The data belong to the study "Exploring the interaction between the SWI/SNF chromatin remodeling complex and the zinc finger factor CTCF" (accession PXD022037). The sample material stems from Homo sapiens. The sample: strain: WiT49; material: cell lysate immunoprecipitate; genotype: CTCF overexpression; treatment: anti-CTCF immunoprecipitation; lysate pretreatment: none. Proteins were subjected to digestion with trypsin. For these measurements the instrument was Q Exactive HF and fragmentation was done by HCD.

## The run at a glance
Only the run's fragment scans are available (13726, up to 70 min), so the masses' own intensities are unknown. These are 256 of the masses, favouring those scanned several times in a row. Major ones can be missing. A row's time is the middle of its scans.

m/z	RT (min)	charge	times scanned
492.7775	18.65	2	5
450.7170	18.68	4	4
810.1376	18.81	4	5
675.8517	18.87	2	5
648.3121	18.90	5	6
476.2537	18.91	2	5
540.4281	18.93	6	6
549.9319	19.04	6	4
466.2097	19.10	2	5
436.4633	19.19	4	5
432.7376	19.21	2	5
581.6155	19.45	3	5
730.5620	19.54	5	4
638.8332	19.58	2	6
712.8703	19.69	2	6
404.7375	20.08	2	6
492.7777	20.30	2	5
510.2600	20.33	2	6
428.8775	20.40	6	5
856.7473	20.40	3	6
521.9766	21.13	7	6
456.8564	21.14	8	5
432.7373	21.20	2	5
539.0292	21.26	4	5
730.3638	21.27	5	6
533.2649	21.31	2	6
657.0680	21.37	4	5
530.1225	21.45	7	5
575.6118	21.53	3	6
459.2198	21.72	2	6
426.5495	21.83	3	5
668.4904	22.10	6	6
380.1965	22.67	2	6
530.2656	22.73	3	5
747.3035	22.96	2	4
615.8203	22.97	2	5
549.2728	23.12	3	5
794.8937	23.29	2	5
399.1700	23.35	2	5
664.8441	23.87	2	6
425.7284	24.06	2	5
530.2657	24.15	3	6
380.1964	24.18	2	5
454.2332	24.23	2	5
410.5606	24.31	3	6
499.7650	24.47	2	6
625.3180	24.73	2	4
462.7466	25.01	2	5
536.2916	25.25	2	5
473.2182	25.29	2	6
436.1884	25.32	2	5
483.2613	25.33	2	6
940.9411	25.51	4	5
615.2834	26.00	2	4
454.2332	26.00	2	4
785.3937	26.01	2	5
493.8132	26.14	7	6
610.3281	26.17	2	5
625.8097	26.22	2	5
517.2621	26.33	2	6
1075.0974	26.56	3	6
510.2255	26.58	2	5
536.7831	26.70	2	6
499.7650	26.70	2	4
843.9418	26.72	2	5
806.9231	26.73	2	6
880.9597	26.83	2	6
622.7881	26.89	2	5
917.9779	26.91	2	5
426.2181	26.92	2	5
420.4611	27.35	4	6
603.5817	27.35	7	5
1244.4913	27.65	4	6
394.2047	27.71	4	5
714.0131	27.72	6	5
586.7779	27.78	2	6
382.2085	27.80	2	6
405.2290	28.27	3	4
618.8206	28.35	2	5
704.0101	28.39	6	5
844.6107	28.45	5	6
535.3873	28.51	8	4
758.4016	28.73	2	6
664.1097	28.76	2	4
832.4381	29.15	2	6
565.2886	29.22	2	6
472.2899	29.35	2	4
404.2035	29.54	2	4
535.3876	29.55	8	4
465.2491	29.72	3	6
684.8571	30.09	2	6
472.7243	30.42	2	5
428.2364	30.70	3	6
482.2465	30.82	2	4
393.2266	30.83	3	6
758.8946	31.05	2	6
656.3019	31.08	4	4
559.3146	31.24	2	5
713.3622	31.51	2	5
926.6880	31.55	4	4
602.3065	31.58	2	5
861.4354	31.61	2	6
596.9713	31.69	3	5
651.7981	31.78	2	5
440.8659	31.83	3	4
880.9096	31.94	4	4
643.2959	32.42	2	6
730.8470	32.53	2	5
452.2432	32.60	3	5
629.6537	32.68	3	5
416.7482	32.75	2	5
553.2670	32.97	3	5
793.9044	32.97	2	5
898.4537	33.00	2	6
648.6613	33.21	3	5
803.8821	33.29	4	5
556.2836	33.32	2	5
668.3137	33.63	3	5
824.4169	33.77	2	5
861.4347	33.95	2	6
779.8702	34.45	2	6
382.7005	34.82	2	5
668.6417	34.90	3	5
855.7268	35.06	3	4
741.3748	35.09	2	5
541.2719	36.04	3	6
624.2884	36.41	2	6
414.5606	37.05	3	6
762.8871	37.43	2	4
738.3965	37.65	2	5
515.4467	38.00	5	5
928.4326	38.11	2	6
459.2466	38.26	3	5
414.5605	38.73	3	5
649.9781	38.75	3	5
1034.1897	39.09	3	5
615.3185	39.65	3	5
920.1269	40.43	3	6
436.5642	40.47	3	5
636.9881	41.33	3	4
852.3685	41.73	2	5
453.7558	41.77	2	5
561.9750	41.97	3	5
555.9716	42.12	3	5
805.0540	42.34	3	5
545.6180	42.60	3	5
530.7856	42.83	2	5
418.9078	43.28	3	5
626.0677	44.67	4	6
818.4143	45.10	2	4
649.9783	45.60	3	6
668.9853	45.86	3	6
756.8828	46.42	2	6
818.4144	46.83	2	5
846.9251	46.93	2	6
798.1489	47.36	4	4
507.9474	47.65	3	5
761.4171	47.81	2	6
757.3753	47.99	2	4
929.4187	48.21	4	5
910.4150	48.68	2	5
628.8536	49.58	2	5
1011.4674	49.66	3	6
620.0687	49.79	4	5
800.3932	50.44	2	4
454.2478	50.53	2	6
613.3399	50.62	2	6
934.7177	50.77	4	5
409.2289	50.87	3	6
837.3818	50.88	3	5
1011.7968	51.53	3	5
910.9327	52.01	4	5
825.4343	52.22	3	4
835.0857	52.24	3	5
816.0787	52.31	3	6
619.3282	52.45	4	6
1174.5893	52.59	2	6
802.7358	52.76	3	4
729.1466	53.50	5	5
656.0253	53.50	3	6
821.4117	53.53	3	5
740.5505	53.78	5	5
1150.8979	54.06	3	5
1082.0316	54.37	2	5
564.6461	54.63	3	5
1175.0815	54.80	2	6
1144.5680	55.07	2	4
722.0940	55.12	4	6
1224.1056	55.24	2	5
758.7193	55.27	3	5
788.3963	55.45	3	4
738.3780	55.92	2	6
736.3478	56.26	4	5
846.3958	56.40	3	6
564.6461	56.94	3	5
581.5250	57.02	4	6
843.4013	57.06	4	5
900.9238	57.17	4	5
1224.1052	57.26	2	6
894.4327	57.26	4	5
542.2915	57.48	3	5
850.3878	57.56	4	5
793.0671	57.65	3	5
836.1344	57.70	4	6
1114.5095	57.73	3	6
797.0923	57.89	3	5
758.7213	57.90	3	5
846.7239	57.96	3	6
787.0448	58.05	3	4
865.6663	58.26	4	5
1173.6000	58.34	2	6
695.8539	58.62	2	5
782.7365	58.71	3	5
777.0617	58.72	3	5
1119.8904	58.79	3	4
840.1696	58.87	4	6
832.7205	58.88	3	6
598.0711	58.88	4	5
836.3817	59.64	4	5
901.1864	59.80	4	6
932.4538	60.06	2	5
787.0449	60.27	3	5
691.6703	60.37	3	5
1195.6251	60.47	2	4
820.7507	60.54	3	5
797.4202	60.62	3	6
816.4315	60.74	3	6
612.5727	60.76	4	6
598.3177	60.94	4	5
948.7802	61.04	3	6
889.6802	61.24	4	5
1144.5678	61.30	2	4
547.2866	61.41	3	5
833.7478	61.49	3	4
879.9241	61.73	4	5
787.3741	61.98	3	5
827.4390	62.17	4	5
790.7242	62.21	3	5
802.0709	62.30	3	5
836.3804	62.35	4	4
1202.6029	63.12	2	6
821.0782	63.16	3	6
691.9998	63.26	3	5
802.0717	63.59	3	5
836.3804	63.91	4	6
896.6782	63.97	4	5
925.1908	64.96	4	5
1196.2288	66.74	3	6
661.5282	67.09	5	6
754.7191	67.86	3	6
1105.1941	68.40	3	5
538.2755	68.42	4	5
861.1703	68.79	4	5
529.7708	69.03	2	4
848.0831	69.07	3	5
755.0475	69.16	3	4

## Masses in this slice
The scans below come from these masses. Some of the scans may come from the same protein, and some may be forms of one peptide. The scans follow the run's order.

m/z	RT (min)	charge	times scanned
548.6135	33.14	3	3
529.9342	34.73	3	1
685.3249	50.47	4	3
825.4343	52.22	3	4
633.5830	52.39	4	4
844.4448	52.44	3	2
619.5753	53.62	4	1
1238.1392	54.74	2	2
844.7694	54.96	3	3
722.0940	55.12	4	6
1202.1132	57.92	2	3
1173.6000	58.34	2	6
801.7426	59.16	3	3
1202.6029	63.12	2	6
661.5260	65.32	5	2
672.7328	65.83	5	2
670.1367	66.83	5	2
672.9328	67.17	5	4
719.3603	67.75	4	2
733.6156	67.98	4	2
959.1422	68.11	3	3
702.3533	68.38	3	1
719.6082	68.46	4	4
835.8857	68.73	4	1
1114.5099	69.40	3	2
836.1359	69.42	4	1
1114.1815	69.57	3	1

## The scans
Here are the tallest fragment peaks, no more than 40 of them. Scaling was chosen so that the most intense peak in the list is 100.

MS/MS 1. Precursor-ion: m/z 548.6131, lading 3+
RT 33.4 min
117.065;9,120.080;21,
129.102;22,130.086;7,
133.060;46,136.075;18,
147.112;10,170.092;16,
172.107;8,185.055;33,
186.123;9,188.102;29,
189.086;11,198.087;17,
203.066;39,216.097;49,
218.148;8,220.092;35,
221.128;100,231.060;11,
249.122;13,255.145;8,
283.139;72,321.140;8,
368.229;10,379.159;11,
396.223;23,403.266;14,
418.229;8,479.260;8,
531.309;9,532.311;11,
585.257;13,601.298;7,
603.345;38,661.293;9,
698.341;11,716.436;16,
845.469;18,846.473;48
Explained peaks: 147.112 is y1+ +K, 403.266 is y3+ +AK[Carbamidomethyl], 532.311 is y4+ +E, 603.345 is y5+ +A, 716.436 is y6+ +L, 231.060 is b2+ +DD, 129.102 is y1-H2O+, 130.086 is y1-NH3+, 203.066 is a2+
Rank 1: DDPSQSANLLAEAK[Carbamidomethyl]K
Est. probability: 0.40
Competing matches: other (0.60)
Protein: Immunoglobulin G-binding protein A (spa, P38507, Staphylococcus aureus), a common contaminant, if the peptide is right

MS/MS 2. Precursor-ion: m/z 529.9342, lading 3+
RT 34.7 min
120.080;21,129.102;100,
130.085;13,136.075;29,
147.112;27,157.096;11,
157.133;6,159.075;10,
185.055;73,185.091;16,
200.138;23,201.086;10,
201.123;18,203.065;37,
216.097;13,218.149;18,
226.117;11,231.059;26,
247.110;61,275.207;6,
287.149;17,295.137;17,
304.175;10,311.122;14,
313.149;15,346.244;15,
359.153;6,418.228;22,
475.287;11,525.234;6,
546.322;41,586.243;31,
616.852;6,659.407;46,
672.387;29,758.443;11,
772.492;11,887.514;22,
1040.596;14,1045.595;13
Explained peaks: 147.112 is y1+ +K, 275.207 is y2+ +K, 346.244 is y3+ +A, 475.287 is y4+ +E, 546.322 is y5+ +A, 659.407 is y6+ +L, 772.492 is y7+ +L, 887.514 is y8+ +N[Deamidated], 1045.595 is y10+ +SA, 231.059 is b2+ +DD, 129.102 is y1-H2O+, 130.085 is y1-NH3+, 203.065 is a2+, 295.137 is int. PSQ-H2O, 313.149 is int. PSQ, 586.243 is int. PSQSAN[Deamidated]
Rank 1: DDPSQSAN[Deamidated]LLAEAKK
Est. probability: 0.98
Protein: Immunoglobulin G-binding protein A (spa, P38507, Staphylococcus aureus), a common contaminant

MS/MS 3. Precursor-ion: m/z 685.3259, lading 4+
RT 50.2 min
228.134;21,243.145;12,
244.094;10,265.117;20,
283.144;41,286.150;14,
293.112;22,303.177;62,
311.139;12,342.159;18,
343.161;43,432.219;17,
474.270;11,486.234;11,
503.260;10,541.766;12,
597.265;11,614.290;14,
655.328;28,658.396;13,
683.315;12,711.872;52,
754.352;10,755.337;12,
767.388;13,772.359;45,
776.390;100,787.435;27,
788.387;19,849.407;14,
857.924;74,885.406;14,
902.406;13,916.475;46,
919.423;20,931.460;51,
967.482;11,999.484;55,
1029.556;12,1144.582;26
Explained peaks: 303.177 is y2+ +QR, 432.219 is y3+ +E, 788.387 is y6+ +LNE, 999.484 is y8+ +PN, 243.145 is b2+ +NK, 286.150 is y2-NH3+, 885.406 is y7-NH3+
Rank 1: NKEQQNAFYEILNM[Oxidation]PNLNEEQR
Est. probability: 0.90
Protein: Immunoglobulin G-binding protein A (spa, P38507, Staphylococcus aureus), a common contaminant

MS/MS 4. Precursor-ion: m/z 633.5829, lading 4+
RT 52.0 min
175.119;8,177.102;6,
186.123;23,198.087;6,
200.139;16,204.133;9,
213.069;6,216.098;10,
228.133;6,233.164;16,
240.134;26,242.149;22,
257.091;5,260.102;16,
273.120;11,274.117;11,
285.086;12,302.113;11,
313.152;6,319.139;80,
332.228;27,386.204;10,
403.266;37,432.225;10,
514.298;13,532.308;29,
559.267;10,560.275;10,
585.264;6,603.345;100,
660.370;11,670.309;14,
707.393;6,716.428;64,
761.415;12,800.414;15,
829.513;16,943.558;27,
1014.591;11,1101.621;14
Explained peaks: 332.228 is y2+ +K[Carbamidomethyl]K, 403.266 is y3+ +A, 532.308 is y4+ +E, 603.345 is y5+ +A, 716.428 is y6+ +L, 829.513 is y7+ +L, 943.558 is y8+ +N, 1014.591 is y9+ +A, 1101.621 is y10+ +S, 707.393 is y13++ +PSQ, 319.139 is b3+ +NGF, 432.225 is b4+ +I, 514.298 is y4-H2O+, 302.113 is b3-NH3+, 198.087 is int. QS-H2O, 200.139 is int. NL-CO, 216.098 is int. QS, 228.133 is int. NL, 242.149 is int. IQ, 273.120 is int. SAN, 313.152 is int. PSQ, 386.204 is int. EAK[Carbamidomethyl], 585.264 is int. PSQSAN
Rank 1: NGFIQSLKDDPSQSANLLAEAK[Carbamidomethyl]K
Est. probability: 0.50
Competing matches: NGFIQSLKDDPSQSANLLAEAKK[Carbamidomethyl] (0.25); other (0.25)
Protein: Immunoglobulin G-binding protein A (spa, P38507, Staphylococcus aureus), a common contaminant, if the peptide is right

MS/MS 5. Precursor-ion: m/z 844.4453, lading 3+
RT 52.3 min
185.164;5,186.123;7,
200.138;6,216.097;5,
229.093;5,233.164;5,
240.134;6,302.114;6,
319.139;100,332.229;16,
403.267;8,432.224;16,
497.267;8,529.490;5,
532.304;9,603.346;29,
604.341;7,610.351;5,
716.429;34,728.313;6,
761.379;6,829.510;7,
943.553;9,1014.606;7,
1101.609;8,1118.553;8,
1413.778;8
Explained peaks: 332.229 is y2+ +K[Carbamidomethyl]K, 403.267 is y3+ +A, 532.304 is y4+ +E, 603.346 is y5+ +A, 716.429 is y6+ +L, 829.510 is y7+ +L, 943.553 is y8+ +N, 1014.606 is y9+ +A, 1101.609 is y10+ +S, 1413.778 is y13+ +PSQ, 319.139 is b3+ +NGF, 432.224 is b4+ +I, 1118.553 is b10+, 302.114 is b3-NH3+, 216.097 is int. QS
Rank 1: NGFIQSLKDDPSQSANLLAEAK[Carbamidomethyl]K
Est. probability: 0.65
Competing matches: NGFIQSLKDDPSQSANLLAEAKK[Carbamidomethyl] (0.05); other (0.30)
Protein: Immunoglobulin G-binding protein A (spa, P38507, Staphylococcus aureus), a common contaminant, if the peptide is right

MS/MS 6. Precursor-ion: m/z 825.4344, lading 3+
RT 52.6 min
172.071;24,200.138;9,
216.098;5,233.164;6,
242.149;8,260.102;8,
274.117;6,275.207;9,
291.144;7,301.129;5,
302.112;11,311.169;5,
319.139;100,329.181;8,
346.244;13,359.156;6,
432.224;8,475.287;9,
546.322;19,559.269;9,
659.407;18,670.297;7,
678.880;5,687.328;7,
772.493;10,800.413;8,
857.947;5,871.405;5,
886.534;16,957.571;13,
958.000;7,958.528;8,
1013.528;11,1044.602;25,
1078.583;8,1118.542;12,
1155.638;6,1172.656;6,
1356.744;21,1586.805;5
Relative to scan 2, the neutral mass is about 886.50 Da heavier. Recurring here: that scan's y2+, y3+, y4+, y5+, y6+ and y7+.
Explained peaks: 275.207 is y2+ +KK, 346.244 is y3+ +A, 475.287 is y4+ +E, 546.322 is y5+ +A, 659.407 is y6+ +L, 772.493 is y7+ +L, 886.534 is y8+ +N, 957.571 is y9+ +A, 1044.602 is y10+ +S, 1172.656 is y11+ +Q, 1356.744 is y13+ +PS, 678.880 is y13++, 1586.805 is y15+ +DD, 857.947 is y16++ +K, 958.000 is y18++ +SL, 1078.583 is y20++ +IQ, 172.071 is b2+ +NG, 319.139 is b3+ +F, 432.224 is b4+ +I, 1118.542 is b10+, 1155.638 is y11-NH3+, 1013.528 is y19-NH3++, 301.129 is b3-H2O+, 302.112 is b3-NH3+, 291.144 is a3+, 200.138 is int. AK, 216.098 is int. QS, 242.149 is int. IQ, 311.169 is int. IQS-H2O, 329.181 is int. IQS, 359.156 is int. KDD
Rank 1: NGFIQSLKDDPSQSANLLAEAKK
Est. probability: 0.99
Protein: Immunoglobulin G-binding protein A (spa, P38507, Staphylococcus aureus), a common contaminant

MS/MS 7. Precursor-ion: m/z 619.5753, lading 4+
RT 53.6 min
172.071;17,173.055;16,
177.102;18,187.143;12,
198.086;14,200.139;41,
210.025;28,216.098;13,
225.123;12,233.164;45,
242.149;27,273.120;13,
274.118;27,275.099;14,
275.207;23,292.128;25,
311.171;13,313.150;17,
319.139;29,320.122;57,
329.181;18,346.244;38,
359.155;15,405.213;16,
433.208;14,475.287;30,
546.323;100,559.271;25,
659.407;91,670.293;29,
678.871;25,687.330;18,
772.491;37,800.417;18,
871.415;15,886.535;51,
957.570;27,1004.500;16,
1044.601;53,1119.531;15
Relative to scan 6, the neutral mass is about 0.99 Da heavier. Shared peaks include scan 6's y4+, y5+, y6+, y7+, y8+, y9+, y10+ and y13++. Moved by the same mass: that scan's b2+ to 173.055, b3+ to 320.122, b4+ to 433.208, b10+ to 1119.531.
Explained peaks: 275.207 is y2+ +KK, 346.244 is y3+ +A, 475.287 is y4+ +E, 546.323 is y5+ +A, 659.407 is y6+ +L, 772.491 is y7+ +L, 886.535 is y8+ +N, 957.570 is y9+ +A, 1044.601 is y10+ +S, 678.871 is y13++ +PSQ, 173.055 is b2+ +N[Deamidated]G, 320.122 is b3+ +F, 433.208 is b4+ +I, 1004.500 is b9+, 1119.531 is b10+ +D, 292.128 is a3+, 405.213 is a4+, 198.086 is int. QS-H2O, 200.139 is int. AK, 216.098 is int. QS, 242.149 is int. IQ, 273.120 is int. SAN, 311.171 is int. IQS-H2O, 313.150 is int. PSQ, 329.181 is int. IQS, 359.155 is int. KDD
Rank 1: N[Deamidated]GFIQSLKDDPSQSANLLAEAKK
Est. probability: 0.99
Protein: Immunoglobulin G-binding protein A (spa, P38507, Staphylococcus aureus), a common contaminant

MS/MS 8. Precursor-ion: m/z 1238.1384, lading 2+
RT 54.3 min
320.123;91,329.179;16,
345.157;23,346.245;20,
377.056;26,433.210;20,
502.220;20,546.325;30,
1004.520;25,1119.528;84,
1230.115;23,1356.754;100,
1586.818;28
Same neutral mass as scan 7, in a different charge state. Shared peaks include that scan's b3+, b4+, b9+, b10+, y3+ and y5+.
Explained peaks: 346.245 is y3+ +AKK, 546.325 is y5+ +AE, 1356.754 is y13+, 1586.818 is y15+ +DD, 320.123 is b3+ +N[Deamidated]GF, 433.210 is b4+ +I, 1004.520 is b9+, 1119.528 is b10+ +D
Rank 1: N[Deamidated]GFIQSLKDDPSQSANLLAEAKK
Est. probability: 0.90
Protein: Immunoglobulin G-binding protein A (spa, P38507, Staphylococcus aureus), a common contaminant

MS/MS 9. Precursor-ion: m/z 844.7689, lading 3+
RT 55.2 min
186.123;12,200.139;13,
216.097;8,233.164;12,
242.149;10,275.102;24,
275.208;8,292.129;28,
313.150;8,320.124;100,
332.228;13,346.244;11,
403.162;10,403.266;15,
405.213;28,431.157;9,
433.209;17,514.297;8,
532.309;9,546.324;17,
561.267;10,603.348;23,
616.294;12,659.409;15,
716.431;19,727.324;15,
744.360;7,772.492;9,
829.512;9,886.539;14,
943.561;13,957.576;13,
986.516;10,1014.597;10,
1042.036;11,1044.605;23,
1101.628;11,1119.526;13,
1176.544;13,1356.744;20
Explained peaks: 275.208 is y2+ +KK, 346.244 is y3+ +A, 546.324 is y5+ +AE, 659.409 is y6+ +L, 772.492 is y7+ +L, 886.539 is y8+ +N, 957.576 is y9+ +A, 1044.605 is y10+ +S, 1356.744 is y13+ +PSQ, 1176.544 is b10+, 514.297 is y10-NH3++, 1042.036 is y19-H2O++, 313.150 is int. PSQ
Rank 1: NGFIQSLK[Carboxymethyl]DDPSQSANLLAEAKK
Est. probability: 0.35
Competing matches: other (0.65)
Protein: Immunoglobulin G-binding protein A (spa, P38507, Staphylococcus aureus), a common contaminant, if the peptide is right

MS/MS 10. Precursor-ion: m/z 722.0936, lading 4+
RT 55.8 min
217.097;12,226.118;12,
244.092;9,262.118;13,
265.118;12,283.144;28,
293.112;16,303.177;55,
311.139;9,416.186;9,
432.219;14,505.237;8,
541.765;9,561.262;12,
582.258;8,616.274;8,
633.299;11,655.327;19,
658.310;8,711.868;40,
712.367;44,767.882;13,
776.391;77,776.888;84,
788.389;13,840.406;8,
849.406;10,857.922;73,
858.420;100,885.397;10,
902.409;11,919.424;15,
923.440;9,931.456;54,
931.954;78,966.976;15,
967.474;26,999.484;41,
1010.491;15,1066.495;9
Relative to scan 3, the neutral mass is about 147.07 Da heavier. Recurring here: that scan's y2+, y3+, y6+ and y8+.
Explained peaks: 303.177 is y2+ +QR, 432.219 is y3+ +E, 561.262 is y4+ +E, 788.389 is y6+ +LN, 999.484 is y8+ +PN, 262.118 is b2+ +FN, 885.397 is y7-NH3+
Rank 1: FNKEQQNAFYEILNM[Oxidation]PNLNEEQR
Est. probability: 0.90
Protein: Immunoglobulin G-binding protein A (spa, P38507, Staphylococcus aureus), a common contaminant

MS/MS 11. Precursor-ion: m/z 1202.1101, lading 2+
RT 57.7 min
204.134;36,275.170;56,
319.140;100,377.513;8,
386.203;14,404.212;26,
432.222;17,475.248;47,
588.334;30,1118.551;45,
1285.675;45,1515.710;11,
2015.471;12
Explained peaks: none made
Rank 1: unidentified

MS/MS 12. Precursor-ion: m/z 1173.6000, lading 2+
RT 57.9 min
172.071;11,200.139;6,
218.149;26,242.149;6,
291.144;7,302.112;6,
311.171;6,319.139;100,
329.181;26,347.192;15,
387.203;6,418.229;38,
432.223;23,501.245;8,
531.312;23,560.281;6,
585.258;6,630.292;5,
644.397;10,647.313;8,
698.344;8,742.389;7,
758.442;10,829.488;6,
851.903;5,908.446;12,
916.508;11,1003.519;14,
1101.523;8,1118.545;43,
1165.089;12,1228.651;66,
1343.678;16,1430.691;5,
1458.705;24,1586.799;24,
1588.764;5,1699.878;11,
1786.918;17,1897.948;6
Against scan 6, the neutral mass is about 128.10 Da lighter. Recurring here: that scan's b2+, b3+, b4+ and b10+. Shifted by that mass: that scan's y3+ to 218.149 (y2+ here), y4+ to 347.192 (y3+ here), y5+ to 418.229 (y4+ here), y6+ to 531.312 (y5+ here), y7+ to 644.397 (y6+ here).
Explained peaks: 218.149 is y2+ +AK, 347.192 is y3+ +E, 418.229 is y4+ +A, 531.312 is y5+ +L, 644.397 is y6+ +L, 758.442 is y7+ +N, 916.508 is y9+ +SA, 1228.651 is y12+ +PSQ, 1343.678 is y13+ +D, 1458.705 is y14+ +D, 1586.799 is y15+ +K, 1699.878 is y16+ +L, 1786.918 is y17+ +S, 172.071 is b2+ +NG, 319.139 is b3+ +F, 432.223 is b4+ +I, 560.281 is b5+ +Q, 647.313 is b6+ +S, 1003.519 is b9+ +LKD, 1118.545 is b10+ +D, 1430.691 is b13+ +PSQ, 1588.764 is b15+ +SA, 851.903 is b16++ +N, 908.446 is b17++ +L, 200.139 is y2-H2O+, 329.181 is y3-H2O+, 1897.948 is y18-NH3+, 302.112 is b3-NH3+, 630.292 is b6-NH3+, 742.389 is b7-H2O+, 1101.523 is b10-NH3+, 291.144 is a3+, 1165.089 is precursor-NH3++, 242.149 is int. IQ, 585.258 is int. PSQSAN
Rank 1: NGFIQSLKDDPSQSANLLAEAK
Est. probability: 0.99
Protein: Immunoglobulin G-binding protein A (spa, P38507, Staphylococcus aureus), a common contaminant

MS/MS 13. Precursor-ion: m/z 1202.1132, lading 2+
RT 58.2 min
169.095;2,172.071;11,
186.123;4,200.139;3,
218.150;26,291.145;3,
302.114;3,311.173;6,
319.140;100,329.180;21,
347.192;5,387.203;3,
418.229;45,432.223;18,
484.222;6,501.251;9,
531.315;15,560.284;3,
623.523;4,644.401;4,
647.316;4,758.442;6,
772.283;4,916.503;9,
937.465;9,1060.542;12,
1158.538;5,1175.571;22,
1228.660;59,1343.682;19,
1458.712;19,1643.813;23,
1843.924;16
Relative to scan 12, this peptide measures about 57.03 Da heavier. Recurring here: that scan's y4+, y5+, y6+, y7+, y9+, y12+, y13+ and y14+. Moved by the same mass: scan 12's b9+ to 1060.542, b10+ to 1175.571, y15+ to 1643.813, y17+ to 1843.924.
Explained peaks: 218.150 is y2+ +AK, 347.192 is y3+ +E, 418.229 is y4+ +A, 531.315 is y5+ +L, 644.401 is y6+ +L, 758.442 is y7+ +N, 916.503 is y9+ +SA, 1228.660 is y12+ +PSQ, 1343.682 is y13+ +D, 1458.712 is y14+ +D, 1643.813 is y15+ +K[Carbamidomethyl], 1843.924 is y17+ +SL, 172.071 is b2+ +NG, 319.140 is b3+ +F, 432.223 is b4+ +I, 560.284 is b5+ +Q, 647.316 is b6+ +S, 1060.542 is b9+ +LK[Carbamidomethyl]D, 1175.571 is b10+ +D, 200.139 is y2-H2O+, 329.180 is y3-H2O+, 302.114 is b3-NH3+, 1158.538 is b10-NH3+, 291.145 is a3+
Rank 1: NGFIQSLK[Carbamidomethyl]DDPSQSANLLAEAK
Est. probability: 0.85
Competing matches: other (0.15)
Protein: Immunoglobulin G-binding protein A (spa, P38507, Staphylococcus aureus), a common contaminant

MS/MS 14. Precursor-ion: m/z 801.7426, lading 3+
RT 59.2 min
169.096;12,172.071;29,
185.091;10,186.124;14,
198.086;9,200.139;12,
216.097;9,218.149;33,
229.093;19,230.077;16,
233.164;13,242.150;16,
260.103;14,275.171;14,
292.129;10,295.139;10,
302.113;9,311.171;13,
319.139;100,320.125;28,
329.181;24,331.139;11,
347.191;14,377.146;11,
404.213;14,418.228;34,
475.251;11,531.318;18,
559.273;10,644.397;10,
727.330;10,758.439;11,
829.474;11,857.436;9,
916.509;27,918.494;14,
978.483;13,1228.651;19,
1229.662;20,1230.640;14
Explained peaks: 218.149 is y2+ +AK, 347.191 is y3+ +E, 418.228 is y4+ +A, 531.318 is y5+ +L, 644.397 is y6+ +L, 758.439 is y7+ +N, 829.474 is y8+ +A, 916.509 is y9+ +S, 1228.651 is y12+ +PSQ, 172.071 is b2+ +NG, 319.139 is b3+ +F, 200.139 is y2-H2O+, 329.181 is y3-H2O+, 302.113 is b3-NH3+, 185.091 is int. PS, 198.086 is int. QS-H2O, 216.097 is int. QS, 242.150 is int. IQ, 1229.662 is y12+ isotope
Rank 1: NGFIQSLK[Carbamidomethyl]DDPSQSANLLAEAK
Est. probability: 0.35
Competing matches: NGFIQSLKD[Carbamidomethyl]DPSQSANLLAEAK (0.10); NGFIQSLKDD[Carbamidomethyl]PSQSANLLAEAK (0.10); [Carbamidomethyl]-NGFIQSLKDDPSQSANLLAEAK (0.10); other (0.35)
Protein: Immunoglobulin G-binding protein A (spa, P38507, Staphylococcus aureus), a common contaminant, if the peptide is right

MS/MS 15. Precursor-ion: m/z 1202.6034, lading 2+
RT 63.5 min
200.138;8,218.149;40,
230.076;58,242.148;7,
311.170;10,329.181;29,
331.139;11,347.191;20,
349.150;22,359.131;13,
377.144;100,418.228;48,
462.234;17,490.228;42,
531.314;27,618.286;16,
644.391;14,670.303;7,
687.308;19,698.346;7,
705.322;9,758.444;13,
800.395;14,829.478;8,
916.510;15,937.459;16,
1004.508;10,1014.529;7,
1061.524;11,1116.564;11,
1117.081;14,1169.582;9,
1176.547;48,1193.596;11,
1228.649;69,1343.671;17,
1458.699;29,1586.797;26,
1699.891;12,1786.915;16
Explained peaks: none made
Rank 1: unidentified

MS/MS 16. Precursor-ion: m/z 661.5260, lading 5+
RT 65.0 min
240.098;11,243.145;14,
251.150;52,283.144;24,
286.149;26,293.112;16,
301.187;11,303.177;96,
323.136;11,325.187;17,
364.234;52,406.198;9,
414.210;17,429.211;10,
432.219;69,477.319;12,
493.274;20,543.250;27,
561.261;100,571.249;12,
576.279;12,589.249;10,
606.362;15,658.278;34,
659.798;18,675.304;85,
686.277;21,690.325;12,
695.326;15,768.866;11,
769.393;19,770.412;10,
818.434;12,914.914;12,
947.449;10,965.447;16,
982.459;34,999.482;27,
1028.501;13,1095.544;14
Explained peaks: 303.177 is y2+ +QR, 432.219 is y3+ +E, 561.261 is y4+ +E, 675.304 is y5+ +N, 999.482 is y8+ +PNL, 429.211 is b4+, 576.279 is b5+ +F, 690.325 is b6+ +N, 947.449 is b8+ +KE, 659.798 is b11++ +QQN[Deamidated], 695.326 is b12++ +A, 768.866 is b13++ +F, 914.914 is b15++ +YE, 286.149 is y2-NH3+, 414.210 is y3-H2O+, 543.250 is y4-H2O+, 658.278 is y5-NH3+, 982.459 is y8-NH3+, 1095.544 is y9-NH3+, 243.145 is int. NK, 251.150 is int. LH, 293.112 is int. YE, 325.187 is int. LPN, 364.234 is int. ILH, 406.198 is int. YEI, 477.319 is int. ILHL, 493.274 is int. EILH
Rank 1: ADNKFNKEQQN[Deamidated]AFYEILHLPNLNEEQR
Est. probability: 0.55
Competing matches: ADNKFNKEQQ[Deamidated]NAFYEILHLPNLNEEQR (0.20); ADNKFNKEQ[Deamidated]QNAFYEILHLPNLNEEQR (0.20)
Protein: Immunoglobulin G-binding protein A (spa, P38507, Staphylococcus aureus), a common contaminant

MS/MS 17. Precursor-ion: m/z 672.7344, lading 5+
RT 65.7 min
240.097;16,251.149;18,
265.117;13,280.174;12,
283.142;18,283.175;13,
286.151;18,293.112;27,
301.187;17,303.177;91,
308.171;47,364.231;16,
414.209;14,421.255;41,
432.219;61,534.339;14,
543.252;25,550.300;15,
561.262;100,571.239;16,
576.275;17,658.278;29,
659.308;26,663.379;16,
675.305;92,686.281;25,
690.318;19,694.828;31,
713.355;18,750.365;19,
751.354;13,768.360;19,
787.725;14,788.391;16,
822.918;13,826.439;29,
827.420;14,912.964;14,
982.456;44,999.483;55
Explained peaks: 303.177 is y2+ +QR, 432.219 is y3+ +E, 561.262 is y4+ +E, 675.305 is y5+ +N, 788.391 is y6+ +L, 999.483 is y8+ +PN, 912.964 is y14++, 576.275 is b5+, 690.318 is b6+ +N, 659.308 is b11++, 694.828 is b12++ +A, 768.360 is b13++ +F, 787.725 is b19+++, 286.151 is y2-NH3+, 414.209 is y3-H2O+, 543.252 is y4-H2O+, 658.278 is y5-NH3+, 982.456 is y8-NH3+, 822.918 is y13-NH3++, 265.117 is int. YE-CO, 280.174 is int. LH[Carbamidomethyl]-CO, 293.112 is int. YE, 308.171 is int. LH[Carbamidomethyl], 421.255 is int. ILH[Carbamidomethyl], 534.339 is int. ILH[Carbamidomethyl]L, 550.300 is int. EILH[Carbamidomethyl]
Rank 1: ADNKFNKEQQNAFYEILH[Carbamidomethyl]LPNLNEEQR
Est. probability: 0.30
Competing matches: ADNKFNKEQQNAFYE[Carbamidomethyl]ILHLPNLNEEQR (0.05); other (0.65)
Protein: Immunoglobulin G-binding protein A (spa, P38507, Staphylococcus aureus), a common contaminant, if the peptide is right

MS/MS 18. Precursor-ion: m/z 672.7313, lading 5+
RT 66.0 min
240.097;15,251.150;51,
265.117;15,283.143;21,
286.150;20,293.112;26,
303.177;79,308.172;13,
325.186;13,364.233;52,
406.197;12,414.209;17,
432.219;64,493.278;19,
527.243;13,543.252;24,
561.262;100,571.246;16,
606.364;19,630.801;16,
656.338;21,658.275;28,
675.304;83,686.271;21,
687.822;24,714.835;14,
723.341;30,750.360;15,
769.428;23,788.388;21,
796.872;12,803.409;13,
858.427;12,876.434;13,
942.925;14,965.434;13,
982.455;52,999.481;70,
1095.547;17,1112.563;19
Explained peaks: 303.177 is y2+ +QR, 432.219 is y3+ +E, 561.262 is y4+ +E, 675.304 is y5+ +N, 788.388 is y6+ +L, 999.481 is y8+ +PN, 1112.563 is y9+ +L, 630.801 is b10++, 687.822 is b11++ +N, 723.341 is b12++ +A, 796.872 is b13++ +F, 942.925 is b15++ +YE, 286.150 is y2-NH3+, 414.209 is y3-H2O+, 543.252 is y4-H2O+, 658.275 is y5-NH3+, 982.455 is y8-NH3+, 1095.547 is y9-NH3+, 251.150 is int. LH, 265.117 is int. YE-CO, 293.112 is int. YE, 325.186 is int. LPN, 364.233 is int. ILH, 406.197 is int. YEI, 493.278 is int. EILH
Rank 1: [Carbamidomethyl]-ADNKFNKEQQNAFYEILHLPNLNEEQR
Est. probability: 0.30
Competing matches: other (0.70)
Protein: Immunoglobulin G-binding protein A (spa, P38507, Staphylococcus aureus), a common contaminant, if the peptide is right

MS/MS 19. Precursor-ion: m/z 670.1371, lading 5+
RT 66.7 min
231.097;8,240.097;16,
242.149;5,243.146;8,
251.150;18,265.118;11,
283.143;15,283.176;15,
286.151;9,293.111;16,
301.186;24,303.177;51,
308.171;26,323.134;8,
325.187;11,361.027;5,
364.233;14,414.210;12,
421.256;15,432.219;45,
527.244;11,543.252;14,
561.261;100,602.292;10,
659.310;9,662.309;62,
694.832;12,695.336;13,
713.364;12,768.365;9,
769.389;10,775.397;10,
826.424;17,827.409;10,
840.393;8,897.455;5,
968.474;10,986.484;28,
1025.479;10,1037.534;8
Explained peaks: 303.177 is y2+ +QR, 432.219 is y3+ +E, 561.261 is y4+ +E, 662.309 is y5+ +T, 775.397 is y6+ +L, 986.484 is y8+ +PN, 602.292 is b10++, 659.310 is b11++ +N, 694.832 is b12++ +A, 768.365 is b13++ +F, 286.151 is y2-NH3+, 414.210 is y3-H2O+, 543.252 is y4-H2O+, 968.474 is y8-H2O+, 897.455 is y14-H2O++, 231.097 is int. TE, 243.146 is int. NK, 265.118 is int. YE-CO, 293.111 is int. YE, 308.171 is int. LH[Carbamidomethyl], 325.187 is int. LPN, 421.256 is int. ILH[Carbamidomethyl], 695.336 is b12++ isotope
Rank 1: ADNKFNKEQQNAFYEILH[Carbamidomethyl]LPNLTEEQR
Est. probability: 0.30
Competing matches: ADNKFNKEQQNAFYE[Carbamidomethyl]ILHLPNLTEEQR (0.05); other (0.65)
Protein: Immunoglobulin G-binding protein A (spa, P38507, Staphylococcus aureus), a common contaminant, if the peptide is right

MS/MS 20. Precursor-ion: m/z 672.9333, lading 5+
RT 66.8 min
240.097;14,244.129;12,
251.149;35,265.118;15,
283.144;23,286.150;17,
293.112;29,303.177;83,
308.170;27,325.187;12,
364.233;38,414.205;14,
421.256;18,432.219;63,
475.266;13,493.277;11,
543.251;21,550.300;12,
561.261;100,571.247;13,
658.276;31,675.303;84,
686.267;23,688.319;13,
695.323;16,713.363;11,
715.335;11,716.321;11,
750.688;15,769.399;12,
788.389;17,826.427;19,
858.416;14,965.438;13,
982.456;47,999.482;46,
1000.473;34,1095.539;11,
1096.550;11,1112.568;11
Explained peaks: 303.177 is y2+ +QR, 432.219 is y3+ +E, 561.261 is y4+ +E, 675.303 is y5+ +N, 788.389 is y6+ +L, 999.482 is y8+ +PN, 1112.568 is y9+ +L, 688.319 is b11++, 858.416 is b21+++, 286.150 is y2-NH3+, 414.205 is y3-H2O+, 543.251 is y4-H2O+, 658.276 is y5-NH3+, 982.456 is y8-NH3+, 1095.539 is y9-NH3+, 251.149 is int. LH, 265.118 is int. YE-CO, 293.112 is int. YE, 325.187 is int. LPN, 364.233 is int. ILH, 493.277 is int. EILH, 1096.550 is y9-NH3+ isotope
Rank 1: ADNK[Carboxymethyl]FNKEQQNAFYEILHLPNLNEEQR
Est. probability: 0.15
Competing matches: ADNKFNK[Carboxymethyl]EQQNAFYEILHLPNLNEEQR (0.15); other (0.70)
Protein: Immunoglobulin G-binding protein A (spa, P38507, Staphylococcus aureus), a common contaminant, if the peptide is right

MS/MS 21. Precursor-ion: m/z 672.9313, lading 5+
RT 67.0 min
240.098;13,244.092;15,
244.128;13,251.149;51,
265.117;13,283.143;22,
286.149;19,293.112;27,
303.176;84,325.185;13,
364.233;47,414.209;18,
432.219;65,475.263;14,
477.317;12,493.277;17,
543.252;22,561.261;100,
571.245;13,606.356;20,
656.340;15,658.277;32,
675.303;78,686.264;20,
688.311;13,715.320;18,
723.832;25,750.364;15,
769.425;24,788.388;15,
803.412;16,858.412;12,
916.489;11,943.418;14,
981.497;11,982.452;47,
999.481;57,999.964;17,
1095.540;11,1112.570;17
Explained peaks: 303.176 is y2+ +QR, 432.219 is y3+ +E, 561.261 is y4+ +E, 675.303 is y5+ +N, 788.388 is y6+ +L, 999.481 is y8+ +PN, 1112.570 is y9+ +L, 688.311 is b11++, 723.832 is b12++ +A, 943.418 is b15++ +FYE, 999.964 is b16++ +I, 858.412 is b21+++, 286.149 is y2-NH3+, 414.209 is y3-H2O+, 543.252 is y4-H2O+, 658.277 is y5-NH3+, 982.452 is y8-NH3+, 1095.540 is y9-NH3+, 715.320 is b12-NH3++, 244.092 is int. NE, 251.149 is int. LH, 265.117 is int. YE-CO, 293.112 is int. YE, 325.185 is int. LPN, 364.233 is int. ILH, 477.317 is int. ILHL, 493.277 is int. EILH
Rank 1: ADNK[Carboxymethyl]FNKEQQNAFYEILHLPNLNEEQR
Est. probability: 0.15
Competing matches: ADNKFNK[Carboxymethyl]EQQNAFYEILHLPNLNEEQR (0.15); other (0.70)
Protein: Immunoglobulin G-binding protein A (spa, P38507, Staphylococcus aureus), a common contaminant, if the peptide is right

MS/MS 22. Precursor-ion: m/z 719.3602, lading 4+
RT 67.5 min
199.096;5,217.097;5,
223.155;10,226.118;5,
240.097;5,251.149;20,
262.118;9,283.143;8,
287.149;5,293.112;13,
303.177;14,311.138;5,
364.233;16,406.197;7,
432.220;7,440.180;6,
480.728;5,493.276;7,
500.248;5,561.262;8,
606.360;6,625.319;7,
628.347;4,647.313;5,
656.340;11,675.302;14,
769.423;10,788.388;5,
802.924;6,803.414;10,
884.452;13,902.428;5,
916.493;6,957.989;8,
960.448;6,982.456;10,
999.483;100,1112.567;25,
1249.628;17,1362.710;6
Explained peaks: 303.177 is y2+ +QR, 432.220 is y3+ +E, 561.262 is y4+ +E, 675.302 is y5+ +N, 788.388 is y6+ +L, 902.428 is y7+ +N, 999.483 is y8+ +P, 500.248 is y8++, 1112.567 is y9+ +L, 1249.628 is y10+ +H, 625.319 is y10++, 1362.710 is y11+ +L, 802.924 is y13++ +EI, 884.452 is y14++ +Y, 957.989 is y15++ +F, 262.118 is b2+ +FN, 647.313 is b5+ +KEQ, 960.448 is b8+ +QNA, 480.728 is b8++, 982.456 is y8-NH3+, 223.155 is int. LH-CO, 251.149 is int. LH, 283.143 is int. FY-CO, 293.112 is int. YE, 311.138 is int. FY, 364.233 is int. ILH, 406.197 is int. YEI, 440.180 is int. FYE, 493.276 is int. EILH
Rank 1: FNKEQQNAFYEILHLPNLNEEQR
Est. probability: 0.99
Protein: Immunoglobulin G-binding protein A (spa, P38507, Staphylococcus aureus), a common contaminant

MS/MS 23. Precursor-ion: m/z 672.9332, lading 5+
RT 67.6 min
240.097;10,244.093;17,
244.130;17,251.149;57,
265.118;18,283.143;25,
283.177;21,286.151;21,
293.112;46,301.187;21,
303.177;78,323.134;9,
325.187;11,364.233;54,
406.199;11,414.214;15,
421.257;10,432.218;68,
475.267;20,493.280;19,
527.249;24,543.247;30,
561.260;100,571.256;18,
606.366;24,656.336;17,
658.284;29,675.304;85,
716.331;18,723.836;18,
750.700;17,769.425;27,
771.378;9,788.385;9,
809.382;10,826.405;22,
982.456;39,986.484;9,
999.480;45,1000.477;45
Explained peaks: 303.177 is y2+ +QR, 432.218 is y3+ +E, 561.260 is y4+ +E, 675.304 is y5+ +N, 788.385 is y6+ +L, 999.480 is y8+ +PN, 723.836 is b12++, 286.151 is y2-NH3+, 414.214 is y3-H2O+, 543.247 is y4-H2O+, 658.284 is y5-NH3+, 982.456 is y8-NH3+, 244.093 is int. NE, 251.149 is int. LH, 265.118 is int. YE-CO, 293.112 is int. YE, 325.187 is int. LPN, 364.233 is int. ILH, 406.199 is int. YEI, 1000.477 is y8+ isotope
Rank 1: ADNKFNK[Carboxymethyl]EQQNAFYEILHLPNLNEEQR
Est. probability: 0.15
Competing matches: ADNK[Carboxymethyl]FNKEQQNAFYEILHLPNLNEEQR (0.15); other (0.70)
Protein: Immunoglobulin G-binding protein A (spa, P38507, Staphylococcus aureus), a common contaminant, if the peptide is right

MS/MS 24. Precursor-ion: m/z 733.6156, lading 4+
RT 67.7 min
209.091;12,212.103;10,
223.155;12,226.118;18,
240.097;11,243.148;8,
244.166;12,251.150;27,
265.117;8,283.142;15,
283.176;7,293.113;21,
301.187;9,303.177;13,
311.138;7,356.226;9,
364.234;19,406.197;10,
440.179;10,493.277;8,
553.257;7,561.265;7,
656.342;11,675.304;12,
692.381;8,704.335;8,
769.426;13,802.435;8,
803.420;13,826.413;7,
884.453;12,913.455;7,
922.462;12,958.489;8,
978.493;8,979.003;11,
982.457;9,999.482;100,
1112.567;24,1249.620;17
Explained peaks: 303.177 is y2+ +QR, 561.265 is y4+ +EE, 675.304 is y5+ +N, 999.482 is y8+ +PNL, 1112.567 is y9+ +L, 1249.620 is y10+ +H, 884.453 is y14++, 704.335 is b5+, 982.457 is y8-NH3+, 364.234 is int. ILH, 406.197 is int. YEI, 440.179 is int. FYE, 493.277 is int. EILH
Rank 1: [Carbamidomethyl]-FNKEQQNAFYEILHLPNLNEEQR
Est. probability: 0.30
Competing matches: FNK[Carbamidomethyl]EQQNAFYEILHLPNLNEEQR (0.05); other (0.65)
Protein: Immunoglobulin G-binding protein A (spa, P38507, Staphylococcus aureus), a common contaminant, if the peptide is right

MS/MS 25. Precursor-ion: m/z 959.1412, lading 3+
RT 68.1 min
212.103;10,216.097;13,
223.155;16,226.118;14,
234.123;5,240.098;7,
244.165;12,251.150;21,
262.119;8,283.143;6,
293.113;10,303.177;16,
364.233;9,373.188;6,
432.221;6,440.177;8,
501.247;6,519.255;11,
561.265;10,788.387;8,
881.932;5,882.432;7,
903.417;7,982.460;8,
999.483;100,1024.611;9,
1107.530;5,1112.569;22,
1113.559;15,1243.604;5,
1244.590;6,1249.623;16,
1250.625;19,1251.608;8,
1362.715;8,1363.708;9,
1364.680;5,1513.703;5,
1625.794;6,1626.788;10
Explained peaks: 303.177 is y2+ +QR, 432.221 is y3+ +E, 561.265 is y4+ +E, 788.387 is y6+ +LN, 999.483 is y8+ +PN, 1112.569 is y9+ +L, 1249.623 is y10+ +H, 1362.715 is y11+ +L, 1243.604 is y20++, 1364.680 is y22++ +NK, 262.119 is b2+ +FN, 519.255 is b4+ +KE, 1513.703 is b12+, 1626.788 is b13+ +L, 882.432 is b14++ +H, 982.460 is y8-NH3+, 373.188 is b3-NH3+, 501.247 is b4-H2O+, 234.123 is a2+, 212.103 is int. PN, 223.155 is int. LH-CO, 251.150 is int. LH, 293.113 is int. YE, 364.233 is int. ILH, 1250.625 is y10+ isotope, 1363.708 is y11+ isotope
Rank 1: FNKEQQN[Deamidated]AFYEILHLPNLNEEQR
Est. probability: 0.35
Competing matches: FNKEQQ[Deamidated]NAFYEILHLPNLNEEQR (0.15); FNKEQ[Deamidated]QNAFYEILHLPNLNEEQR (0.10); FNKEQQNAFYEILHLPNLNEEQR as its M+1 isotope (0.05); other (0.35)
Protein: Immunoglobulin G-binding protein A (spa, P38507, Staphylococcus aureus), a common contaminant, if the peptide is right

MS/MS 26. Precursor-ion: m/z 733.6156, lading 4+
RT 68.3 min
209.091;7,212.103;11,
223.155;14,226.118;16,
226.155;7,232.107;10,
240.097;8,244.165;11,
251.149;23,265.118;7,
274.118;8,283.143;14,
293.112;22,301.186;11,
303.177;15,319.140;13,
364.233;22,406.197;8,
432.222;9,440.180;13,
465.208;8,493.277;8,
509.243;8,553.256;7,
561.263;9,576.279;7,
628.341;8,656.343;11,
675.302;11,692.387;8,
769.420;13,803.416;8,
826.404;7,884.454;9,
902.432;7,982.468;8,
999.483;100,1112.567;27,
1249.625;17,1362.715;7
Relative to scan 22, the neutral mass is about 57.02 Da heavier. The peaks in common include that scan's y4+, y5+, y7+, y8+, y9+, y10+, y11+ and y14++. Moved by the same mass, divided by the ion's charge: scan 22's b2+ to 319.140, b8++ to 509.243.
Explained peaks: 303.177 is y2+ +QR, 432.222 is y3+ +E, 561.263 is y4+ +E, 675.302 is y5+ +N, 902.432 is y7+ +NL, 999.483 is y8+ +P, 1112.567 is y9+ +L, 1249.625 is y10+ +H, 1362.715 is y11+ +L, 884.454 is y14++ +YEI, 319.140 is b2+ +[Carbamidomethyl]-FN, 576.279 is b4+ +KE, 509.243 is b8++, 465.208 is b7-NH3++, 212.103 is int. PN, 223.155 is int. LH-CO, 251.149 is int. LH, 265.118 is int. YE-CO, 293.112 is int. YE, 364.233 is int. ILH, 406.197 is int. YEI, 440.180 is int. FYE, 493.277 is int. EILH
Rank 1: [Carbamidomethyl]-FNKEQQNAFYEILHLPNLNEEQR
Est. probability: 0.70
Competing matches: other (0.30)
Protein: Immunoglobulin G-binding protein A (spa, P38507, Staphylococcus aureus), a common contaminant, if the peptide is right

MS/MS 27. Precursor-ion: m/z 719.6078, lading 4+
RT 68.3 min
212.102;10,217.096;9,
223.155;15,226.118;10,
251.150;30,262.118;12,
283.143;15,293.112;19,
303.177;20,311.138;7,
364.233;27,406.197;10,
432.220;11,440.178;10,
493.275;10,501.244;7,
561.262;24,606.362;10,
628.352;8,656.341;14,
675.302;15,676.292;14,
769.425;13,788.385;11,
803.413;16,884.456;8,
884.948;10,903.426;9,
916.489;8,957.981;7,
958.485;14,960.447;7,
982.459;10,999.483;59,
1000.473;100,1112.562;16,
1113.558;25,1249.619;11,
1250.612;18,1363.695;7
Relative to scan 22, the neutral mass is about 0.99 Da heavier. Shared peaks include scan 22's b2+, b8+, y2+, y3+, y4+, y5+ and y6+. Moved by the same mass: that scan's y7+ to 903.426, y8+ to 1000.473, y9+ to 1113.558, y10+ to 1250.612, y11+ to 1363.695.
Explained peaks: 303.177 is y2+ +QR, 432.220 is y3+ +E, 561.262 is y4+ +E, 675.302 is y5+ +N, 788.385 is y6+ +L, 903.426 is y7+ +N[Deamidated], 1000.473 is y8+ +P, 1113.558 is y9+ +L, 1250.612 is y10+ +H, 1363.695 is y11+ +L, 803.413 is y13++ +EI, 884.948 is y14++ +Y, 958.485 is y15++ +F, 262.118 is b2+ +FN, 960.447 is b8+, 982.459 is y8-H2O+, 501.244 is b4-H2O+, 223.155 is int. LH-CO, 251.150 is int. LH, 283.143 is int. FY-CO, 293.112 is int. YE, 311.138 is int. FY, 364.233 is int. ILH, 406.197 is int. YEI, 440.178 is int. FYE, 493.275 is int. EILH
Rank 1: FNKEQQNAFYEILHLPN[Deamidated]LNEEQR
Est. probability: 0.80
Competing matches: FNKEQQNAFYEILHLPNLN[Deamidated]EEQR (0.15)
Protein: Immunoglobulin G-binding protein A (spa, P38507, Staphylococcus aureus), a common contaminant

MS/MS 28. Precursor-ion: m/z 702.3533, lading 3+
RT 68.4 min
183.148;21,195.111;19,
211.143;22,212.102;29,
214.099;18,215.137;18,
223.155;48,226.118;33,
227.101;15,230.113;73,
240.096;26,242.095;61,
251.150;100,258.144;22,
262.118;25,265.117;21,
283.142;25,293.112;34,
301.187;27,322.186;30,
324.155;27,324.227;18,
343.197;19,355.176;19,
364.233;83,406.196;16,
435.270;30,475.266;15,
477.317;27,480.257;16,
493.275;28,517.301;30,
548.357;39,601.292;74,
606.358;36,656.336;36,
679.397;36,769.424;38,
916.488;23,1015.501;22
Against scan 22, the neutral mass is about 769.37 Da lighter. Recurring here: that scan's b2+. Shifted by that mass: that scan's y8+ to 230.113 (y2+ here), y9+ to 343.197 (y3+ here), y10+ to 480.257 (y4+ here).
Explained peaks: 230.113 is y2+ +PN, 343.197 is y3+ +L, 480.257 is y4+ +H, 262.118 is b2+ +FN, 324.155 is b5++ +KEQ, 212.102 is y2-H2O+
Rank 1: FNKEQQNAFYEILHLPN
Est. probability: 0.80
Competing matches: other (0.20)
Protein: Immunoglobulin G-binding protein A (spa, P38507, Staphylococcus aureus), a common contaminant, if the peptide is right

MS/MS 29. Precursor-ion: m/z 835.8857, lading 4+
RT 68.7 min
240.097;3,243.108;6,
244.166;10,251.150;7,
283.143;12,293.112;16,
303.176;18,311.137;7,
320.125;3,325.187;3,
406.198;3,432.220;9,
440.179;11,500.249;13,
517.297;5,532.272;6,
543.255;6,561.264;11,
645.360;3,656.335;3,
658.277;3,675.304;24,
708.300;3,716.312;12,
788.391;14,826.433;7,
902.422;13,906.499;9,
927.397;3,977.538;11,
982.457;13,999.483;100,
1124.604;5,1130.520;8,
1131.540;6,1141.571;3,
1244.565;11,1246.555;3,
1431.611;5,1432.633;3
Explained peaks: 303.176 is y2+ +QR, 432.220 is y3+ +E, 561.264 is y4+ +E, 675.304 is y5+ +N, 788.391 is y6+ +L, 902.422 is y7+ +N, 999.483 is y8+ +P, 500.249 is y8++, 1130.520 is y9+ +M, 1244.565 is y10+ +N, 1246.555 is b10+, 1431.611 is b12+ +NA, 716.312 is b12++, 543.255 is y4-H2O+, 658.277 is y5-NH3+, 982.457 is y8-NH3+, 927.397 is b15-NH3++, 243.108 is int. QN, 283.143 is int. FY-CO, 293.112 is int. YE, 311.137 is int. FY, 325.187 is int. PNL, 406.198 is int. YEI, 440.179 is int. FYE
Rank 1: [Carbamidomethyl]-ADNNFNKEQQNAFYEILNMPNLNEEQR
Est. probability: 0.30
Competing matches: other (0.70)
Protein: Immunoglobulin G-binding protein A (spa, P38507, Staphylococcus aureus), a common contaminant, if the peptide is right

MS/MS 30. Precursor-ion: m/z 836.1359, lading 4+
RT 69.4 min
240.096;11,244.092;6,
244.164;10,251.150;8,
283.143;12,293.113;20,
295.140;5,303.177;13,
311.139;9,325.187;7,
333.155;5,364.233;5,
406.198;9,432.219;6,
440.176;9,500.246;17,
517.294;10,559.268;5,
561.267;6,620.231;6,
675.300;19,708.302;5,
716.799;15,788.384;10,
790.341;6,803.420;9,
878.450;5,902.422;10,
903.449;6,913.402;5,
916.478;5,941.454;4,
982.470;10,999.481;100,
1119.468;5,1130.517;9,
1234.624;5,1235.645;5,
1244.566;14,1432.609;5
Explained peaks: none made
Rank 1: unknown

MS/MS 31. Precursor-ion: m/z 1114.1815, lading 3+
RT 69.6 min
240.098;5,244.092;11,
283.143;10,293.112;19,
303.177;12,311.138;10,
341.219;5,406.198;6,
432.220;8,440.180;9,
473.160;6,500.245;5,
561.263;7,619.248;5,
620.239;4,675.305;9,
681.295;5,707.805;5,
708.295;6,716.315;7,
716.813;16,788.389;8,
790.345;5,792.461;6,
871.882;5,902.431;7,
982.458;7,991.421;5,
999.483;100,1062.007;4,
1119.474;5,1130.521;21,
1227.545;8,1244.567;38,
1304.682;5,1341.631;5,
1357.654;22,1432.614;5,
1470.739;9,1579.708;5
Relative to scan 10, this peptide measures about 455.18 Da heavier. Shared peaks include scan 10's y2+, y3+, y4+, y6+ and y8+.
Explained peaks: 303.177 is y2+ +QR, 432.220 is y3+ +E, 561.263 is y4+ +E, 675.305 is y5+ +N, 788.389 is y6+ +L, 902.431 is y7+ +N, 999.483 is y8+ +P, 500.245 is y8++, 1130.521 is y9+ +M, 1244.567 is y10+ +N, 1357.654 is y11+ +L, 1470.739 is y12+ +I, 244.092 is b2+ +[Carbamidomethyl]-AD, 619.248 is b5+ +NNF, 716.315 is b12++, 982.458 is y8-NH3+, 1227.545 is y10-NH3+, 707.805 is b12-NH3++, 283.143 is int. FY-CO, 293.112 is int. YE, 311.138 is int. FY, 341.219 is int. ILN, 406.198 is int. YEI, 440.180 is int. FYE
Rank 1: [Carbamidomethyl]-ADNNFNKEQQNAFYEILNMPNLNEEQR
Est. probability: 0.70
Competing matches: other (0.30)
Protein: Immunoglobulin G-binding protein A (spa, P38507, Staphylococcus aureus), a common contaminant, if the peptide is right

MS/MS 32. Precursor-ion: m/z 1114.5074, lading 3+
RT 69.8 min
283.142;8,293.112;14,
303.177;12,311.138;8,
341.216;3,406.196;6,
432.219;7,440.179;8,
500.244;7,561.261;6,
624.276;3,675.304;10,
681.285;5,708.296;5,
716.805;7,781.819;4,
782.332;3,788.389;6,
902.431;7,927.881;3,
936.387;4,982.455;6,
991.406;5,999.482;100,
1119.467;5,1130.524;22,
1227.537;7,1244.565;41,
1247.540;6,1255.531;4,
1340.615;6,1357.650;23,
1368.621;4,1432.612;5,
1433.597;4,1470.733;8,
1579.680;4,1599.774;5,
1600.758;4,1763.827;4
Relative to scan 10, this peptide measures about 456.16 Da heavier. Shared peaks include that scan's y2+, y3+, y4+, y6+ and y8+.
Explained peaks: 303.177 is y2+ +QR, 432.219 is y3+ +E, 561.261 is y4+ +E, 675.304 is y5+ +N, 788.389 is y6+ +L, 902.431 is y7+ +N, 999.482 is y8+ +P, 500.244 is y8++, 1130.524 is y9+ +M, 1244.565 is y10+ +N, 1357.650 is y11+ +L, 1470.733 is y12+ +I, 1599.774 is y13+ +E, 991.406 is b8+, 1119.467 is b9+ +Q, 681.285 is b11++ +QN, 1432.612 is b12+ +A, 716.805 is b12++, 1579.680 is b13+ +F, 936.387 is b15++ +YE, 982.455 is y8-NH3+, 1227.537 is y10-NH3+, 1340.615 is y11-NH3+, 708.296 is b12-NH3++, 927.881 is b15-NH3++, 283.142 is int. FY-CO, 293.112 is int. YE, 311.138 is int. FY, 341.216 is int. ILN, 406.196 is int. YEI, 440.179 is int. FYE
Rank 1: ADNNFNK[Carboxymethyl]EQQNAFYEILNMPNLNEEQR
Est. probability: 0.65
Competing matches: other (0.35)
Protein: Immunoglobulin G-binding protein A (spa, P38507, Staphylococcus aureus), a common contaminant, if the peptide is right

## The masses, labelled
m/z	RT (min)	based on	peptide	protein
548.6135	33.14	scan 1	DDPSQSANLLAEAK[Carbamidomethyl]K (only a guess)	spa of Staphylococcus aureus, a contaminant, if the peptide is right
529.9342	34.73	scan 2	DDPSQSAN[Deamidated]LLAEAKK	spa of Staphylococcus aureus, a contaminant
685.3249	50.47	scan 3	NKEQQNAFYEILNM[Oxidation]PNLNEEQR	spa of Staphylococcus aureus, a contaminant
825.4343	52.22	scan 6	NGFIQSLKDDPSQSANLLAEAKK	spa of Staphylococcus aureus, a contaminant
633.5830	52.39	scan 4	NGFIQSLKDDPSQSANLLAEAK[Carbamidomethyl]K (only a guess)	spa of Staphylococcus aureus, a contaminant, if the peptide is right
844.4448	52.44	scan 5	NGFIQSLKDDPSQSANLLAEAK[Carbamidomethyl]K (uncertain)	spa of Staphylococcus aureus, a contaminant, if the peptide is right
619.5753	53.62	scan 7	N[Deamidated]GFIQSLKDDPSQSANLLAEAKK	spa of Staphylococcus aureus, a contaminant
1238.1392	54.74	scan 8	N[Deamidated]GFIQSLKDDPSQSANLLAEAKK	spa of Staphylococcus aureus, a contaminant
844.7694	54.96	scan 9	NGFIQSLK[Carboxymethyl]DDPSQSANLLAEAKK (only a guess)	spa of Staphylococcus aureus, a contaminant, if the peptide is right
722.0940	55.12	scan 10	FNKEQQNAFYEILNM[Oxidation]PNLNEEQR	spa of Staphylococcus aureus, a contaminant
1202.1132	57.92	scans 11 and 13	NGFIQSLK[Carbamidomethyl]DDPSQSANLLAEAK	spa of Staphylococcus aureus, a contaminant
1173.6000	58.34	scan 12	NGFIQSLKDDPSQSANLLAEAK	spa of Staphylococcus aureus, a contaminant
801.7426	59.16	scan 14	NGFIQSLK[Carbamidomethyl]DDPSQSANLLAEAK (only a guess)	spa of Staphylococcus aureus, a contaminant, if the peptide is right
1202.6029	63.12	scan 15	unassigned	-
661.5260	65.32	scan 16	ADNKFNKEQQN[Deamidated]AFYEILHLPNLNEEQR (site uncertain)	spa of Staphylococcus aureus, a contaminant
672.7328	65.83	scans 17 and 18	ADNKFNKEQQNAFYEILH[Carbamidomethyl]LPNLNEEQR (only a guess)	spa of Staphylococcus aureus, a contaminant, if the peptide is right
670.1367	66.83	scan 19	ADNKFNKEQQNAFYEILH[Carbamidomethyl]LPNLTEEQR (only a guess)	spa of Staphylococcus aureus, a contaminant, if the peptide is right
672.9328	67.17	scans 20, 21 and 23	ADNK[Carboxymethyl]FNKEQQNAFYEILHLPNLNEEQR (only a guess)	spa of Staphylococcus aureus, a contaminant, if the peptide is right
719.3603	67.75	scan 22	FNKEQQNAFYEILHLPNLNEEQR	spa of Staphylococcus aureus, a contaminant
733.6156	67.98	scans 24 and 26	[Carbamidomethyl]-FNKEQQNAFYEILHLPNLNEEQR (uncertain)	spa of Staphylococcus aureus, a contaminant, if the peptide is right
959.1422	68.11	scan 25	FNKEQQN[Deamidated]AFYEILHLPNLNEEQR (only a guess)	spa of Staphylococcus aureus, a contaminant, if the peptide is right
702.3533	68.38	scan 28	FNKEQQNAFYEILHLPN (uncertain)	spa of Staphylococcus aureus, a contaminant, if the peptide is right
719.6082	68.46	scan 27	FNKEQQNAFYEILHLPN[Deamidated]LNEEQR (site uncertain)	spa of Staphylococcus aureus, a contaminant
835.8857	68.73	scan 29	[Carbamidomethyl]-ADNNFNKEQQNAFYEILNMPNLNEEQR (only a guess)	spa of Staphylococcus aureus, a contaminant, if the peptide is right
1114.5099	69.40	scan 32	ADNNFNK[Carboxymethyl]EQQNAFYEILNMPNLNEEQR (uncertain)	spa of Staphylococcus aureus, a contaminant, if the peptide is right
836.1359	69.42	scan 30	unassigned	-
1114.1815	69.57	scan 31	[Carbamidomethyl]-ADNNFNKEQQNAFYEILNMPNLNEEQR (uncertain)	spa of Staphylococcus aureus, a contaminant, if the peptide is right

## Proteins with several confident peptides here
- Scans 2, 3, 6, 7, 8, 10, 12, 13, 16, 22 and 27: 7 peptides of Immunoglobulin G-binding protein A (spa, P38507, Staphylococcus aureus), a common contaminant. These scans cover residues 158-203 and 212-238 of its 508 residues. Scans 1, 4, 5, 9, 14, 17, 18, 19, 20, 21, 23, 24, 25, 26, 28, 29, 31 and 32 may belong here too.